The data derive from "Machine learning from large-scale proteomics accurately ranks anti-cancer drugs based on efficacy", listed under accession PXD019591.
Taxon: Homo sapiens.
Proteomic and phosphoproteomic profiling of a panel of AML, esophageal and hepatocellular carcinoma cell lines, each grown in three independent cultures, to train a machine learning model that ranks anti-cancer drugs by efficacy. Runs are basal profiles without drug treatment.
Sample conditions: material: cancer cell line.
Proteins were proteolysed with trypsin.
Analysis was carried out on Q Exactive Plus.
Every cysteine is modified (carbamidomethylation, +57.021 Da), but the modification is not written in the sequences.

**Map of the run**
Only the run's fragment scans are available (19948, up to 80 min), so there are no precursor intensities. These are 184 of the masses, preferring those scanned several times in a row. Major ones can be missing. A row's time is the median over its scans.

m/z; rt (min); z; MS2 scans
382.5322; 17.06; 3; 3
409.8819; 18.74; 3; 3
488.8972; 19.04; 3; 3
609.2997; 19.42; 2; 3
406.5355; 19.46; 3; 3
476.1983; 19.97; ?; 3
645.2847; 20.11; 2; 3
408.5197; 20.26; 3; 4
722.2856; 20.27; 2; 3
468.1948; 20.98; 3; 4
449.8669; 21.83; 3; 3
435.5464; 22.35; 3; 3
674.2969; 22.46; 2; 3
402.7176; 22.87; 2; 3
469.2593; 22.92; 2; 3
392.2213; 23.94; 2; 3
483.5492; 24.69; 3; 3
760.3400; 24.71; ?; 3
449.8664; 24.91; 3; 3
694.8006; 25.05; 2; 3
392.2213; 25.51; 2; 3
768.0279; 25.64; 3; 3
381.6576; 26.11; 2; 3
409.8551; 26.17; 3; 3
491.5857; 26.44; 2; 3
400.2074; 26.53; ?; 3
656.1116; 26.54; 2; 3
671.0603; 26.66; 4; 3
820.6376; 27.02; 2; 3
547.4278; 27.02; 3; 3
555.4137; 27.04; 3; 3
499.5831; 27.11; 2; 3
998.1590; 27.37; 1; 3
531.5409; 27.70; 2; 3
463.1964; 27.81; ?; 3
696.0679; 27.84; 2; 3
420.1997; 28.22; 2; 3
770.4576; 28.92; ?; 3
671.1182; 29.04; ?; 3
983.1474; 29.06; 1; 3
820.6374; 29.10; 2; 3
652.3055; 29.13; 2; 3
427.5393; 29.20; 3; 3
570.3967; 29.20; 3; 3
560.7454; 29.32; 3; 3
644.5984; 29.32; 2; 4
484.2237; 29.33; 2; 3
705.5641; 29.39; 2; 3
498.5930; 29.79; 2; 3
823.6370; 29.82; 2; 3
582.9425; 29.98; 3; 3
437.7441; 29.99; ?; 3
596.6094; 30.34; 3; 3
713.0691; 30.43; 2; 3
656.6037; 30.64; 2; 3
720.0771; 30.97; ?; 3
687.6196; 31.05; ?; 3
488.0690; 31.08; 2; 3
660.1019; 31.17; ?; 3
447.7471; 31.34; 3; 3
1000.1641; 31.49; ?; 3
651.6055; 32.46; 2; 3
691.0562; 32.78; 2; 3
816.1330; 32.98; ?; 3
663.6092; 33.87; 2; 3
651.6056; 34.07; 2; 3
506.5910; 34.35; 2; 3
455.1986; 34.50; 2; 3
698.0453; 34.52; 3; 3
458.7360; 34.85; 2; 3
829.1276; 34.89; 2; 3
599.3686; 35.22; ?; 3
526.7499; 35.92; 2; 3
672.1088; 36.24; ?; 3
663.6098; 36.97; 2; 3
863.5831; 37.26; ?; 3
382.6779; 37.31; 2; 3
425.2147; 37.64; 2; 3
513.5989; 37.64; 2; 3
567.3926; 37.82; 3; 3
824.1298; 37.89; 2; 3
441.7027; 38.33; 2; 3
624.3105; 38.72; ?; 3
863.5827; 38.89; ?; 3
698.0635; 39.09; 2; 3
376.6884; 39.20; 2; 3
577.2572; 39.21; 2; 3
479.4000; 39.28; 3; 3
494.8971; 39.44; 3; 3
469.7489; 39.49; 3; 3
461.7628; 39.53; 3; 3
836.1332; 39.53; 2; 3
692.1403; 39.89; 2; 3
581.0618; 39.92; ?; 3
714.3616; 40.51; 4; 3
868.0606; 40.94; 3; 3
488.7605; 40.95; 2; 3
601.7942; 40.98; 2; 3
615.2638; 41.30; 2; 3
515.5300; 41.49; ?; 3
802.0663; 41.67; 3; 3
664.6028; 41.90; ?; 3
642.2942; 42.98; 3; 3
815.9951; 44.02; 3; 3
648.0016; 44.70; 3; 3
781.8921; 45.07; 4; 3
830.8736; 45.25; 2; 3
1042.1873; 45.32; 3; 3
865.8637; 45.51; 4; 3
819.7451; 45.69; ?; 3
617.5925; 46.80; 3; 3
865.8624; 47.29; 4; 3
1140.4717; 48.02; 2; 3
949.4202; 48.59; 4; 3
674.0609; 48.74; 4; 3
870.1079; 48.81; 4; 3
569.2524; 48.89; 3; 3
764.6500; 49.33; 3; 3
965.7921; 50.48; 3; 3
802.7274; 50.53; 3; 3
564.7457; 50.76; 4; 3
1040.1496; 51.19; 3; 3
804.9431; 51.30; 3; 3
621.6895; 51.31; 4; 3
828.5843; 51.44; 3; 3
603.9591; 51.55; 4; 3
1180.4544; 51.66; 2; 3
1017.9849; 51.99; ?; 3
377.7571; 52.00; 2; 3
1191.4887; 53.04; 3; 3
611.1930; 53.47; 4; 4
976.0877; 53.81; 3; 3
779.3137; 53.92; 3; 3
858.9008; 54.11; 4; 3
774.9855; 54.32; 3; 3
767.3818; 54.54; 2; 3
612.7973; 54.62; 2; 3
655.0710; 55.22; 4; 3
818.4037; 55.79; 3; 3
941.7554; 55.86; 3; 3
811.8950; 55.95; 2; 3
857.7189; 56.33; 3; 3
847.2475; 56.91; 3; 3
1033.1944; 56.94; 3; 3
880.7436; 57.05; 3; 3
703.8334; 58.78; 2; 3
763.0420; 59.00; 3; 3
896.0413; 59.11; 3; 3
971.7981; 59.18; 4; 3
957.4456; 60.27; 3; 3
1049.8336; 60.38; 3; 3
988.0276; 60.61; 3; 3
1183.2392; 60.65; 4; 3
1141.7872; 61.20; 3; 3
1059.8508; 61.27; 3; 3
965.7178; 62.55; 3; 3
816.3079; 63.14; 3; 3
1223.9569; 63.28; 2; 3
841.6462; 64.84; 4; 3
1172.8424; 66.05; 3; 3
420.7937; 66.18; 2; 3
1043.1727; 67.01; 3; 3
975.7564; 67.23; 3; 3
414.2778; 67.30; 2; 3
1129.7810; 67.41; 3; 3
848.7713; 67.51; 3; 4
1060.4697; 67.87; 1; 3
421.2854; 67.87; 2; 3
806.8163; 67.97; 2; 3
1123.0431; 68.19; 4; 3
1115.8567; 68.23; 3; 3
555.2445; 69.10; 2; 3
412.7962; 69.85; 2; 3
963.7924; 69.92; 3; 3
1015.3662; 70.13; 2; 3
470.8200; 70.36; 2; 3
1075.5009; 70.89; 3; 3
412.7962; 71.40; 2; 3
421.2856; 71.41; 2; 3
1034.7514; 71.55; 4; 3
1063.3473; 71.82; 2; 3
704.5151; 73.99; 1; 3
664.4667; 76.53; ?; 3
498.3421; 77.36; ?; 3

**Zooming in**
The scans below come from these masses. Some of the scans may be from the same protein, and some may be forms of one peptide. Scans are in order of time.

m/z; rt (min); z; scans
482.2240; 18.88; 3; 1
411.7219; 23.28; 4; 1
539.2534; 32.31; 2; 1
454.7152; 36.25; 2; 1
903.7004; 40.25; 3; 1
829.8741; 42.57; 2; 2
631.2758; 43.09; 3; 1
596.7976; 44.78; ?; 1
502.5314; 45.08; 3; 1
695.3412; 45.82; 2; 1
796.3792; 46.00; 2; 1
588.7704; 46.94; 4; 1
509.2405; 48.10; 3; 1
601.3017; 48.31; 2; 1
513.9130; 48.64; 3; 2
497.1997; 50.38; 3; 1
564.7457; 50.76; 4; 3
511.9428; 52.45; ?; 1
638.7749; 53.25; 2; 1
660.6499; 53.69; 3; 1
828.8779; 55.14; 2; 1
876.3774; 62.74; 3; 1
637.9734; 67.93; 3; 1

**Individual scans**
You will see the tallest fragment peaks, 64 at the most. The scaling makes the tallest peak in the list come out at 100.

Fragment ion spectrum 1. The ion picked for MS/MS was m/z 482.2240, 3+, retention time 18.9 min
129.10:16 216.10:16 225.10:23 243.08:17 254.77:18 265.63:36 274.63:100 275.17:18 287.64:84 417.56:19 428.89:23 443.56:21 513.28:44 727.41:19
Putative IDs:
1) HSAGTS[Phospho]PTITHQK | favoured
2) HSAGT[Phospho]SPTITHQK | outside chance
Same sequence; the site is what is uncertain.
Peak identities, assuming the first: 129.10 (y1-H2O); 216.10 (int SAG); 225.10 (b2); 275.17 (y2); 513.28 (y4); 727.41 (y6)

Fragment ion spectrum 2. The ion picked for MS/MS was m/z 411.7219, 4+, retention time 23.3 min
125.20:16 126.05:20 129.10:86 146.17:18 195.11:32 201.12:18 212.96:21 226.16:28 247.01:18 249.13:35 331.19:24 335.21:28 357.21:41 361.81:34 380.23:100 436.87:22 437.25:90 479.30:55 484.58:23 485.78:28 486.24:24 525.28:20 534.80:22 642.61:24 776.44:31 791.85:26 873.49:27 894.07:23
Putative IDs:
1) KGPPVPPPPKHT[Phospho]PSK | favoured
2) KGPPVPPPPKHTPS[Phospho]K | outside chance
Same sequence; the site is what is uncertain.
Peak identities, assuming the first: 129.10 (y1-H2O); 195.11 (int PP); 226.16 (int PK); 331.19 (y3); 380.23 (b4); 437.25 (y8-H3PO4²⁺); 479.30 (b5); 485.78 (y9-H3PO4²⁺); 486.24 (y8²⁺); 776.44 (y7-H3PO4); 873.49 (y8-H3PO4)

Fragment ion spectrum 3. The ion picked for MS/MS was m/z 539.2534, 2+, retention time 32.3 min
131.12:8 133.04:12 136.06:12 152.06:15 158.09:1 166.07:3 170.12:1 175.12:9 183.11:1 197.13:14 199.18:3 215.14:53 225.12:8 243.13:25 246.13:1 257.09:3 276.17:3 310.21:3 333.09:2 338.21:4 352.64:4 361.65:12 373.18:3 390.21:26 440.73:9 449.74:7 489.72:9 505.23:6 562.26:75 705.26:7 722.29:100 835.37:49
Putative IDs:
1) ELLCGDNTR | secure
Peak identities: 133.04 (Imm-C(cam)); 158.09 (y1-NH3); 175.12 (y1); 215.14 (a2); 225.12 (b2-H2O); 243.13 (b2); 276.17 (y2); 333.09 (int CGD); 338.21 (b3-H2O); 352.64 (y6-H2O²⁺); 361.65 (y6²⁺); 373.18 (y3-NH3); 390.21 (y3); 505.23 (y4); 562.26 (y5); 705.26 (y6-NH3); 722.29 (y6); 835.37 (y7)

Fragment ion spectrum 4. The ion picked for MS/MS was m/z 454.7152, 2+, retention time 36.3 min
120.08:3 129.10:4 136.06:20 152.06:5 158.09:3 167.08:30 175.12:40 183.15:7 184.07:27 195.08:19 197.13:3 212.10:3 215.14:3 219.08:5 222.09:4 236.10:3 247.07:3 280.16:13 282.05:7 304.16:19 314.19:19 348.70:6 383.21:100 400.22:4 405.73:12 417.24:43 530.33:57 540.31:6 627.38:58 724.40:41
Putative IDs:
1) NS[Phospho]PLLER | secure
Peak identities: 158.09 (y1-NH3); 175.12 (y1); 184.07 (b2-H3PO4); 282.05 (b2); 304.16 (y2); 314.19 (y5²⁺); 348.70 (y6-H3PO4²⁺); 400.22 (y3-NH3); 405.73 (precursor-H3PO4²⁺); 417.24 (y3); 530.33 (y4); 627.38 (y5)

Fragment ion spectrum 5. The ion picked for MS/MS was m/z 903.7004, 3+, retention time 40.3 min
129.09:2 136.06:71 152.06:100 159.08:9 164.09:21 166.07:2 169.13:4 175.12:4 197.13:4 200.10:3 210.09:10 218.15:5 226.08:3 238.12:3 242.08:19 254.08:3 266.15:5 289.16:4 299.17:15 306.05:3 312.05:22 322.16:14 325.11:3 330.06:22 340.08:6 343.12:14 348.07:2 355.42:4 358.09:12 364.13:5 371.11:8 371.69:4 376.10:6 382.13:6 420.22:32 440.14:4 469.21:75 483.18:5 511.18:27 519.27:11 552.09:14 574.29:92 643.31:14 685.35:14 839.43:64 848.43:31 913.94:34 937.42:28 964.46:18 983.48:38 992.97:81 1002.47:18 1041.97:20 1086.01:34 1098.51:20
Putative IDs:
1) ASS[Phospho]DGEGTMSRPASVDGSPVS[Phospho]PSTNR | probable
2) AS[Phospho]SDGEGTMSRPASVDGSPVS[Phospho]PSTNR | outside chance
Same sequence; the site is what is uncertain.
Peak identities, assuming the first: 159.08 (b2); 169.13 (int PV-CO); 175.12 (y1); 197.13 (int PV); 289.16 (y2); 322.16 (y6-H3PO4²⁺); 343.12 (b4-H3PO4); 364.13 (int PVS[Phospho]); 371.69 (y7-H3PO4²⁺); 420.22 (y8-H3PO4²⁺); 469.21 (y8²⁺); 574.29 (y5); 643.31 (y6-H3PO4); 839.43 (y8-H3PO4); 848.43 (y17-H3PO4²⁺); 913.94 (y18-H3PO4²⁺); 937.42 (y8); 964.46 (y19-H3PO4²⁺); 983.48 (y10-H3PO4); 992.97 (y20-H3PO4²⁺); 1041.97 (y20²⁺); 1086.01 (y22-H3PO4²⁺); 1098.51 (y11-H3PO4)

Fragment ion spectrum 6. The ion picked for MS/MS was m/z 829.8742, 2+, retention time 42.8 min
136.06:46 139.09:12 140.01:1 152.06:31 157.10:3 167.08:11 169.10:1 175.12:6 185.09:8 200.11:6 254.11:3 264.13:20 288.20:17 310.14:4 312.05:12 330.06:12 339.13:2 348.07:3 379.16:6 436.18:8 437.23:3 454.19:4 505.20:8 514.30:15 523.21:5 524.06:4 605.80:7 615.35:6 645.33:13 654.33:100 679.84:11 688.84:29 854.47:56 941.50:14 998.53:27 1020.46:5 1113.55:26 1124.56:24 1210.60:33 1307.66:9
Putative IDs:
1) SPS[Phospho]PPDGSPAATPEIR | probable
Peak identities: 157.10 (a2); 167.08 (b2-H2O); 169.10 (int PA); 175.12 (y1); 185.09 (b2); 254.11 (b3-H3PO4); 288.20 (y2); 310.14 (int PPD); 454.19 (int PPDGS); 514.30 (y4); 605.80 (y12²⁺); 615.35 (y5); 645.33 (y13-H2O²⁺); 654.33 (y13²⁺); 688.84 (y14-H3PO4²⁺); 854.47 (y8); 941.50 (y9); 998.53 (y10); 1113.55 (y11); 1210.60 (y12); 1307.66 (y13)

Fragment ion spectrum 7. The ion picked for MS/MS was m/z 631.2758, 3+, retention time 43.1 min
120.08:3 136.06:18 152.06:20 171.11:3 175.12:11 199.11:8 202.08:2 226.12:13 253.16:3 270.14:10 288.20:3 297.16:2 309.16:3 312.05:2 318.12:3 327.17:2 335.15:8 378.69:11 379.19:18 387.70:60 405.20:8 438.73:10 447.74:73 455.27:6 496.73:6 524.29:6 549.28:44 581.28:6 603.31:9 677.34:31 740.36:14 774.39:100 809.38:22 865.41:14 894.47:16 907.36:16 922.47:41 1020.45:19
Putative IDs:
1) LRGQS[Phospho]TDS[Phospho]LPQTICR | favoured
2) LRGQST[Phospho]DS[Phospho]LPQTICR | outside chance
Same sequence; the site is what is uncertain.
Peak identities, assuming the first: 175.12 (y1); 226.12 (int PQ); 253.16 (b2-NH3); 309.16 (int PQT-H2O); 318.12 (y2-NH3); 327.17 (int PQT); 335.15 (y2); 378.69 (y6-H2O²⁺); 379.19 (y6-NH3²⁺); 387.70 (y6²⁺); 455.27 (b4); 524.29 (b5-H3PO4); 549.28 (y4); 677.34 (y5); 740.36 (b7-H3PO4); 774.39 (y6); 907.36 (b8-H3PO4); 1020.45 (b9-H3PO4)

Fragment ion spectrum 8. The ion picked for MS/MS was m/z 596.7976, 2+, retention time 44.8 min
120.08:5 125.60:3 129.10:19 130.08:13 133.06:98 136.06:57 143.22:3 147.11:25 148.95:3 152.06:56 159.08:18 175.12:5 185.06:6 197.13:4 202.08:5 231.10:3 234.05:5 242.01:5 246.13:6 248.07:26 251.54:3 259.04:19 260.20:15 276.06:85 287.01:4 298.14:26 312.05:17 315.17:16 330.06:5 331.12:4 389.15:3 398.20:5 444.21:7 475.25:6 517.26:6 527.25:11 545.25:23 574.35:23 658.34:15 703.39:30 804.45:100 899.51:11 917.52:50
Putative IDs:
1) DCLTESNLIK | secure
Peak identities: 129.10 (y1-H2O); 130.08 (y1-NH3); 147.11 (y1); 202.08 (int SN); 231.10 (int TE); 248.07 (a2); 260.20 (y2); 276.06 (b2); 315.17 (int SNL); 331.12 (int ESN); 389.15 (b3); 444.21 (int ESNL); 574.35 (y5); 703.39 (y6); 804.45 (y7); 899.51 (y8-H2O); 917.52 (y8)

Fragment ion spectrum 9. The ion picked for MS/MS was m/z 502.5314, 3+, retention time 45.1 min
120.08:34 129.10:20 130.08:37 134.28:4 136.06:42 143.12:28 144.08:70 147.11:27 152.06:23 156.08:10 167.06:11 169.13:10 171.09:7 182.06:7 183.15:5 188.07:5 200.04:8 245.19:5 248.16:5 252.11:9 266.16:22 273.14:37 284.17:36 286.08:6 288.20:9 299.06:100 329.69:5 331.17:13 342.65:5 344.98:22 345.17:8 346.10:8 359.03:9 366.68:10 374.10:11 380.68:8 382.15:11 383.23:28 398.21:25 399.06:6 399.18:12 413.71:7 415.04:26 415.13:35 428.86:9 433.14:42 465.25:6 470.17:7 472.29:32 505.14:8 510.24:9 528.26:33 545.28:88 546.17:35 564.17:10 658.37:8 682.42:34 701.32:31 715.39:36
Putative IDs:
1) S[Phospho]SM[Oxidation]EMEGIFNHK | uncertain
2) SS[Phospho]M[Oxidation]EMEGIFNHK | outside chance
3) S[Phospho]SMEM[Oxidation]EGIFNHK | outside chance
Same sequence; the site is what is uncertain.
Peak identities, assuming the first: 120.08 (Imm-F); 129.10 (y1-H2O); 147.11 (y1); 266.16 (y2-H2O); 273.14 (y4²⁺); 284.17 (y2); 329.69 (y5²⁺); 398.21 (y3); 399.18 (int FNH); 413.71 (y7-H2O²⁺); 433.14 (b4-H3PO4); 528.26 (y4-NH3); 545.28 (y4); 564.17 (b5-H3PO4); 658.37 (y5); 715.39 (y6)

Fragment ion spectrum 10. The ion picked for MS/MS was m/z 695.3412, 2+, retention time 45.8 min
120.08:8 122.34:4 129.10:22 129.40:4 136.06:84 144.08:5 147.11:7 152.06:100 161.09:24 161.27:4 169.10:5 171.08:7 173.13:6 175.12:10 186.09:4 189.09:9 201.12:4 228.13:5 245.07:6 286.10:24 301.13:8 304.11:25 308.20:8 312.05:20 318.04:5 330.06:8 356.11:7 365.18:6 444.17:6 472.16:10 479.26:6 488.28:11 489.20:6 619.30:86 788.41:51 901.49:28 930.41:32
Putative IDs:
1) TSDANINWNNLK | secure
Peak identities: 129.10 (y1-H2O); 147.11 (y1); 161.09 (a2); 171.08 (b2-H2O); 189.09 (b2); 286.10 (b3-H2O); 304.11 (b3); 472.16 (b5-NH3); 488.28 (y4); 489.20 (b5); 788.41 (y6); 901.49 (y7)

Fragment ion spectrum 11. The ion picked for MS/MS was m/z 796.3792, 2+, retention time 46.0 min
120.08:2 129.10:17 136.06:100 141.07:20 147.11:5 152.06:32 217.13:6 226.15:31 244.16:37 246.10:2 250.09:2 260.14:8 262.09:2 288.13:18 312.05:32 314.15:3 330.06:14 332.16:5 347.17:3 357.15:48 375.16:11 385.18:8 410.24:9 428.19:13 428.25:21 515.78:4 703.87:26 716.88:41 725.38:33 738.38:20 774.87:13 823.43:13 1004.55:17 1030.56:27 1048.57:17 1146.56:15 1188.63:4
Putative IDs: none found

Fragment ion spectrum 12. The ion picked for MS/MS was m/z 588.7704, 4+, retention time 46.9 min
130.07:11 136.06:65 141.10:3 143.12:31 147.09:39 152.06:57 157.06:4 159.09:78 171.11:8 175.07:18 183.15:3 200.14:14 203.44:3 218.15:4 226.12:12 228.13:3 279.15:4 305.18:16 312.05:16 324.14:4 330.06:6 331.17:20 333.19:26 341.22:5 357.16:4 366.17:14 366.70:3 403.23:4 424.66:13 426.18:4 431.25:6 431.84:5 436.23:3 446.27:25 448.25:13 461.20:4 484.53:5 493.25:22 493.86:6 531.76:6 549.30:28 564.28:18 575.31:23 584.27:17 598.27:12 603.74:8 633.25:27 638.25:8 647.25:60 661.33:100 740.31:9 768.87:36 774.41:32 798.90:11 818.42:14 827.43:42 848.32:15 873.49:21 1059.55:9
Putative IDs:
1) SSESHHGGS[Phospho]PIHWVLPAGMSAK | favoured
2) SSES[Phospho]HHGGSPIHWVLPAGMSAK | outside chance
3) S[Phospho]SESHHGGSPIHWVLPAGMSAK | outside chance
Same sequence; the site is what is uncertain.
Peak identities, assuming the first: 157.06 (b2-H2O); 159.09 (Imm-W); 175.07 (b2); 200.14 (y2-H2O); 218.15 (y2); 226.12 (int PAG); 305.18 (y3); 324.14 (int HW); 331.17 (y7²⁺); 357.16 (int PAGM); 424.66 (b9-H3PO4²⁺); 431.84 (b12³⁺); 436.23 (y4); 493.25 (y5); 493.86 (b13³⁺); 564.28 (y6); 584.27 (precursor-H2O⁴⁺); 598.27 (b12-H3PO4²⁺); 638.25 (b12-H2O²⁺); 647.25 (b12²⁺); 661.33 (y7); 774.41 (y8); 848.32 (b9-H3PO4); 873.49 (y9); 1059.55 (y10)

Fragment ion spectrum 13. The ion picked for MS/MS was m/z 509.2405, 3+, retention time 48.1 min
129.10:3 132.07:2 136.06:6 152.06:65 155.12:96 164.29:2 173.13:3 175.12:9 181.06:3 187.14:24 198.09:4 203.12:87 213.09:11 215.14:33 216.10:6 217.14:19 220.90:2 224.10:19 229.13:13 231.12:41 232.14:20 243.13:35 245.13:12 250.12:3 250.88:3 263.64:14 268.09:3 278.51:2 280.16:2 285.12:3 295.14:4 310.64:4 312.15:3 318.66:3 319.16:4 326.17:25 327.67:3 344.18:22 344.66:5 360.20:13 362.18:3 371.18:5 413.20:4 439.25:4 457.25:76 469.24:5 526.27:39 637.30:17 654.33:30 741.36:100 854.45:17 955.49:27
Putative IDs:
1) VMLETLSQS[Phospho]PQGR | secure
Peak identities: 175.12 (y1); 187.14 (int TL-CO); 198.09 (int SQ-H2O); 203.12 (a2); 215.14 (int TL); 216.10 (int SQ); 217.14 (int ML-CO); 229.13 (y4²⁺); 231.12 (b2); 232.14 (y2); 243.13 (int LE); 245.13 (int ML); 263.64 (y5-H3PO4²⁺); 327.67 (y6-H3PO4²⁺); 360.20 (y3); 371.18 (y7-H3PO4²⁺); 457.25 (y4); 526.27 (y5-H3PO4); 654.33 (y6-H3PO4); 741.36 (y7-H3PO4); 854.45 (y8-H3PO4); 955.49 (y9-H3PO4)

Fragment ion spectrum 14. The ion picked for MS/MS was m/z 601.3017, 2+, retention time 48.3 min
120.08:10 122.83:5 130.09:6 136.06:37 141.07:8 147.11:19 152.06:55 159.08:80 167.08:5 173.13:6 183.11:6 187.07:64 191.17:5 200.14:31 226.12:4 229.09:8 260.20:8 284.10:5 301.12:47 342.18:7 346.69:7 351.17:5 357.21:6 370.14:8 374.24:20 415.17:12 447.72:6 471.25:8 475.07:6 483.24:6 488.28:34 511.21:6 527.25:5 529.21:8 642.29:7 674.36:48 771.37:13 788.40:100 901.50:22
Relative to scan 10, the neutral mass is about 188.08 Da lighter. Recurring here: that scan's y1, y4, y6 and y7. Moved by the same mass: scan 10's b5 to 301.12 (b3 here).
Putative IDs:
1) DANINWNNLK | secure
Peak identities: 130.09 (y1-NH3); 147.11 (y1); 159.08 (a2); 187.07 (b2); 229.09 (int NN); 260.20 (y2); 301.12 (b3); 342.18 (int NIN); 357.21 (y3-NH3); 374.24 (y3); 415.17 (int NWN); 471.25 (y4-NH3); 488.28 (y4); 511.21 (b5-NH3); 529.21 (int NWNN); 674.36 (y5); 771.37 (y6-NH3); 788.40 (y6); 901.50 (y7)

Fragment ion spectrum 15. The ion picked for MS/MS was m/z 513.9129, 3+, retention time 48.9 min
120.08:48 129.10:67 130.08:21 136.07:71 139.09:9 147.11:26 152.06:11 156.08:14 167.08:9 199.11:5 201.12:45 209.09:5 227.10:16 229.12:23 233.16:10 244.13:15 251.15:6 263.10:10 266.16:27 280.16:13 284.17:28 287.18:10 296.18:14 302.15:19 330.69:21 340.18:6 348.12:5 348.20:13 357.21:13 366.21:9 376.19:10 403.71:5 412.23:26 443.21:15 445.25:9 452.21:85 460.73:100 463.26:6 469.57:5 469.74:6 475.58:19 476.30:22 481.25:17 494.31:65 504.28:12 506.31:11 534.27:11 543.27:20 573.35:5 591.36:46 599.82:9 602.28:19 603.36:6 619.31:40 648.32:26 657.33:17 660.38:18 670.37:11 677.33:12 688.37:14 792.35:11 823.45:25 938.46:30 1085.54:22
Putative IDs:
1) KDLFDYS[Phospho]PPLHK | secure
Peak identities: 120.08 (Imm-F); 129.10 (y1-H2O); 130.08 (y1-NH3); 136.07 (Imm-Y); 147.11 (y1); 201.12 (int DL-CO); 227.10 (b2-NH3); 229.12 (int DL); 244.13 (b2); 251.15 (int LH); 263.10 (int FD); 266.16 (y2-H2O); 284.17 (y2); 296.18 (y5²⁺); 330.69 (y6-H3PO4²⁺); 340.18 (b3-NH3); 348.20 (int PLH); 357.21 (b3); 376.19 (int DLF); 412.23 (y7-H3PO4²⁺); 445.25 (int PPLH); 469.74 (y8-H3PO4²⁺); 476.30 (y4-H2O); 481.25 (precursor-H3PO4³⁺); 494.31 (y4); 504.28 (b4); 543.27 (y9-H3PO4²⁺); 591.36 (y5); 599.82 (y10-H3PO4²⁺); 602.28 (b5-NH3); 619.31 (b5); 657.33 (y11-H3PO4²⁺); 660.38 (y6-H3PO4); 823.45 (y7-H3PO4); 938.46 (y8-H3PO4); 1085.54 (y9-H3PO4)

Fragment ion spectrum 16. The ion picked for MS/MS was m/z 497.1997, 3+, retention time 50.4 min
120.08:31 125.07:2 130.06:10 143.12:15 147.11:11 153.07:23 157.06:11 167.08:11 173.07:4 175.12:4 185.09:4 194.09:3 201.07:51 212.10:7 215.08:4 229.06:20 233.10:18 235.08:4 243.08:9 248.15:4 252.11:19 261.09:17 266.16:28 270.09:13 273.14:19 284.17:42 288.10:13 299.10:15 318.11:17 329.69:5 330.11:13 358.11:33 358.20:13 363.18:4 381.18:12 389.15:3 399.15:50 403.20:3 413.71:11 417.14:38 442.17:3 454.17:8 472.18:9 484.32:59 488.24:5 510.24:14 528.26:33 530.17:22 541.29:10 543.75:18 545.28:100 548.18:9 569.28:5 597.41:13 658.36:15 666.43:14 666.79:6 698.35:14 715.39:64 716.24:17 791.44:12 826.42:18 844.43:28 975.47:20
Putative IDs:
1) S[Phospho]SMEMEGIFNHK | uncertain
2) SS[Phospho]MEMEGIFNHK | uncertain
Same sequence; the site is what is uncertain.
Peak identities, assuming the first: 120.08 (Imm-F); 147.11 (y1); 157.06 (b2-H3PO4); 233.10 (int ME-CO); 243.08 (int ME-H2O); 252.11 (int NH); 261.09 (int ME); 266.16 (y2-H2O); 273.14 (y4²⁺); 284.17 (y2); 288.10 (b3-H3PO4); 318.11 (int MEG); 329.69 (y5²⁺); 358.20 (y6²⁺); 381.18 (y3-NH3); 413.71 (y7-H2O²⁺); 417.14 (b4-H3PO4); 488.24 (y8²⁺); 528.26 (y4-NH3); 543.75 (y9-H2O²⁺); 545.28 (y4); 548.18 (b5-H3PO4); 658.36 (y5); 698.35 (y6-NH3); 715.39 (y6); 826.42 (y7-H2O); 844.43 (y7); 975.47 (y8)

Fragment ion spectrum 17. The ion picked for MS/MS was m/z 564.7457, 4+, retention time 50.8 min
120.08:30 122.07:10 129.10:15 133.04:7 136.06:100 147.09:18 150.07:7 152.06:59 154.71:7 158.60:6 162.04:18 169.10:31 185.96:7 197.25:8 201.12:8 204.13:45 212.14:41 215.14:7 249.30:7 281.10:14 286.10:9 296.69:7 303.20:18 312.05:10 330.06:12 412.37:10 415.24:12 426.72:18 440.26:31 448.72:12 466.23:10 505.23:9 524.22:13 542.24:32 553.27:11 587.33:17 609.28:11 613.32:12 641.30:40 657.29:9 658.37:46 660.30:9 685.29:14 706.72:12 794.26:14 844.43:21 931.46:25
Putative IDs:
1) TSDAPYDSADDWSEHISSSGK selected as M+1 | uncertain
Peak identities: 129.10 (y1-H2O); 204.13 (y2); 286.10 (b3-H2O); 466.23 (y9²⁺); 844.43 (y8); 931.46 (y9)

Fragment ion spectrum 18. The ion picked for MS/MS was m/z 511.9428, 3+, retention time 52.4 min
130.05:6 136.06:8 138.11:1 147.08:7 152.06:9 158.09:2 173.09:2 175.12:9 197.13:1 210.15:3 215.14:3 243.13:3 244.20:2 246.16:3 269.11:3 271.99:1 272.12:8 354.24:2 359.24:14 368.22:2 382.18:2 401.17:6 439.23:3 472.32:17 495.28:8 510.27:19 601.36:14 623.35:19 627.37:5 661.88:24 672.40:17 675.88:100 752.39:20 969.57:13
Putative IDs:
1) LS[Phospho]QRPTVAELLAR | secure
Peak identities: 158.09 (y1-NH3); 175.12 (y1); 246.16 (y2); 359.24 (y3); 472.32 (y4); 601.36 (y5); 627.37 (y11²⁺); 661.88 (y12-H3PO4²⁺); 672.40 (y6); 969.57 (y9)

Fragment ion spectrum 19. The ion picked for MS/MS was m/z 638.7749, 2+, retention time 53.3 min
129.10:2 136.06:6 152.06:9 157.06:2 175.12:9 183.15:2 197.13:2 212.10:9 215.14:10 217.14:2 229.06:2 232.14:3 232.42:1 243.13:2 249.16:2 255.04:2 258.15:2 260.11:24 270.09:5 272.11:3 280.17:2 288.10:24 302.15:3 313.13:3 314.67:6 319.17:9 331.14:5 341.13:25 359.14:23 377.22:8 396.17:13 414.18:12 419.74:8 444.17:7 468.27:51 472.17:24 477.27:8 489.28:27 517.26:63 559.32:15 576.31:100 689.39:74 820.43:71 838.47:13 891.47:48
Putative IDs:
1) SS[Phospho]MAMISGLSGR | uncertain
2) S[Phospho]SMAMISGLSGR | uncertain
Same sequence; the site is what is uncertain.
Peak identities, assuming the first: 157.06 (b2-H3PO4); 175.12 (y1); 232.14 (y2); 255.04 (b2); 258.15 (int ISG); 288.10 (b3-H3PO4); 302.15 (y3-NH3); 319.17 (y3); 359.14 (b4-H3PO4); 489.28 (y5); 576.31 (y6); 689.39 (y7); 820.43 (y8); 891.47 (y9)

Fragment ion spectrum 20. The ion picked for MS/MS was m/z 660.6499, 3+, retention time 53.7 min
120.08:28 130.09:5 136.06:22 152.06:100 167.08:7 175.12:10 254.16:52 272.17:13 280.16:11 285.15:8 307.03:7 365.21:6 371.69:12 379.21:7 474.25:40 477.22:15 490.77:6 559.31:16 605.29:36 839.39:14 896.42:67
Putative IDs:
1) RPHS[Phospho]VIGGSLGSFMAMPR | secure
Peak identities: 120.08 (Imm-F); 175.12 (y1); 254.16 (b2); 272.17 (y2); 280.16 (b5-H3PO4²⁺); 365.21 (b7-H3PO4²⁺); 474.25 (y4); 477.22 (b9-H2O²⁺); 559.31 (b5-H3PO4); 605.29 (y5); 839.39 (y7); 896.42 (y8)

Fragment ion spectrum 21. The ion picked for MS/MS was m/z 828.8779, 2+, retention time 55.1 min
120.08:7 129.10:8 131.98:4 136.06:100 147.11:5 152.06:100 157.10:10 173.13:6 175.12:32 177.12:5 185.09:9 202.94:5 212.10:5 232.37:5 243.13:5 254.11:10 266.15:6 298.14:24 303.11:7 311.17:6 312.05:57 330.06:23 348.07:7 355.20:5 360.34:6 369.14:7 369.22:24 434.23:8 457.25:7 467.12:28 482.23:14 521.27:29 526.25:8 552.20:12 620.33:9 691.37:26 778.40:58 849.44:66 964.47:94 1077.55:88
Putative IDs:
1) SPS[Phospho]DLLDASAVSATSR | favoured
2) S[Phospho]PSDLLDASAVSATSR | outside chance
Same sequence; the site is what is uncertain.
Peak identities, assuming the first: 157.10 (a2); 175.12 (y1); 185.09 (b2); 254.11 (b3-H3PO4); 369.14 (b4-H3PO4); 434.23 (y4); 467.12 (b4); 482.23 (b5-H3PO4); 521.27 (y5); 620.33 (y6); 691.37 (y7); 778.40 (y8); 849.44 (y9); 964.47 (y10); 1077.55 (y11)

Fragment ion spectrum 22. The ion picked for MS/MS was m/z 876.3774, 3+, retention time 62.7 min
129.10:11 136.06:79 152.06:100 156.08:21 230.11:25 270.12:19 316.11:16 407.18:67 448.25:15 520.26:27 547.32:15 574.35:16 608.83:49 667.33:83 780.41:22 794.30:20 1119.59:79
Putative IDs:
1) IGEEQS[Phospho]AEDAEDGPPELLFIHGGH | probable
Peak identities: 156.08 (y1); 270.12 (y3); 316.11 (int GEE); 407.18 (y4); 520.26 (y5); 608.83 (y11²⁺); 667.33 (y6); 780.41 (y7); 1119.59 (y10)

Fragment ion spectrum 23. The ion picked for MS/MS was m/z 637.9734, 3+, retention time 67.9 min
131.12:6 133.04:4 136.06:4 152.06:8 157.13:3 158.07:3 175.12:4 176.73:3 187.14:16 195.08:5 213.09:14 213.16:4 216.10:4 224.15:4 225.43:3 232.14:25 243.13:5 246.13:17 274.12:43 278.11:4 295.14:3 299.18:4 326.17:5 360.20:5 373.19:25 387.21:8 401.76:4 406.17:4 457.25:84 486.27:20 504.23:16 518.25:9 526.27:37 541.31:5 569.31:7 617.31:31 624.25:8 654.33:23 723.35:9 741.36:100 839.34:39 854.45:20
Compared with scan 13, the neutral mass is about 386.20 Da heavier. The peaks in common include scan 13's y1, y2, y3 and y4. Shifted by that mass: scan 13's b2 to 617.31 (b5 here).
Putative IDs:
1) ICLVMLETLSQS[Phospho]PQGR | secure
Peak identities: 133.04 (Imm-C(cam)); 175.12 (y1); 213.16 (int LV); 216.10 (int SQ); 232.14 (y2); 243.13 (int LE); 246.13 (a2); 274.12 (b2); 360.20 (y3); 373.19 (int CLV); 387.21 (b3); 457.25 (y4); 486.27 (b4); 504.23 (int CLVM); 526.27 (y5-H3PO4); 617.31 (b5); 624.25 (y5); 654.33 (y6-H3PO4); 741.36 (y7-H3PO4); 839.34 (y7); 854.45 (y8-H3PO4)

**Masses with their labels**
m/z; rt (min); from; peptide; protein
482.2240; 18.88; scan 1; HSAGTS[Phospho]PTITHQK (site uncertain); IRS1
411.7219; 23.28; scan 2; KGPPVPPPPKHT[Phospho]PSK (site uncertain); BIN1
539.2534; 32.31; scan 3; ELLCGDNTR; TF of Bos taurus, a contaminant
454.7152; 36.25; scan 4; NS[Phospho]PLLER; MARK2
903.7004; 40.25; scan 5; ASS[Phospho]DGEGTMSRPASVDGSPVS[Phospho]PSTNR (site uncertain); IRS1
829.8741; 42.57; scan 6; SPS[Phospho]PPDGSPAATPEIR; BIN1
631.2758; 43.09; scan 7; LRGQS[Phospho]TDS[Phospho]LPQTICR (site uncertain); FRMD6
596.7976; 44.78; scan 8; DCLTESNLIK; TGM2
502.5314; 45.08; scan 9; S[Phospho]SM[Oxidation]EMEGIFNHK (site uncertain); TRIO
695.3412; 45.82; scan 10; TSDANINWNNLK; TF of Bos taurus, a contaminant
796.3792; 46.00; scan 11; unknown; -
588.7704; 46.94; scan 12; SSESHHGGS[Phospho]PIHWVLPAGMSAK (site uncertain); YTHDC1
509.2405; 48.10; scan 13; VMLETLSQS[Phospho]PQGR; PCBP1
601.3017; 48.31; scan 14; DANINWNNLK; TF of Bos taurus, a contaminant
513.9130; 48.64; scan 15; KDLFDYS[Phospho]PPLHK; BCLAF1
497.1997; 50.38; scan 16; S[Phospho]SMEMEGIFNHK (site uncertain); TRIO
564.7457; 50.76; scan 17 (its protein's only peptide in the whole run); TSDAPYDSADDWSEHISSSGK selected as M+1 (only a guess); WAC, if the peptide is right (rests on one peptide)
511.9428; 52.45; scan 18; LS[Phospho]QRPTVAELLAR; PHACTR4
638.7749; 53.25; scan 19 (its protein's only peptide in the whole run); SS[Phospho]MAMISGLSGR (site uncertain); MYLK (rests on one peptide)
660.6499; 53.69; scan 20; RPHS[Phospho]VIGGSLGSFMAMPR; CDK17
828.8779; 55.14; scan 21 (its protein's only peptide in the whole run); SPS[Phospho]DLLDASAVSATSR (site uncertain); STX10 (rests on one peptide)
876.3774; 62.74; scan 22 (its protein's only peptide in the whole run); IGEEQS[Phospho]AEDAEDGPPELLFIHGGH; RBBP7 (rests on one peptide)
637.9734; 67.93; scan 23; ICLVMLETLSQS[Phospho]PQGR; PCBP1

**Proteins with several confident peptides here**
- Scans 1 and 5: 2 peptides of Insulin receptor substrate 1 (IRS1, P35568). These scans cover residues 328-353 and 526-538 of its 1242 residues.
- Scans 2 and 6: 2 peptides of Myc box-dependent-interacting protein 1 (BIN1, O00499). These scans cover residues 296-311 and 337-351 of its 593 residues.
- Scans 3, 10 and 14: 3 peptides of Serotransferrin (TF, Q29443, Bos taurus), a common contaminant. These scans cover residues 247-255 and 457-468 of its 704 residues.
- Scans 13 and 23: 2 peptides of Poly(rC)-binding protein 1 (PCBP1, Q15365). These scans cover residues 162-177 of its 356 residues.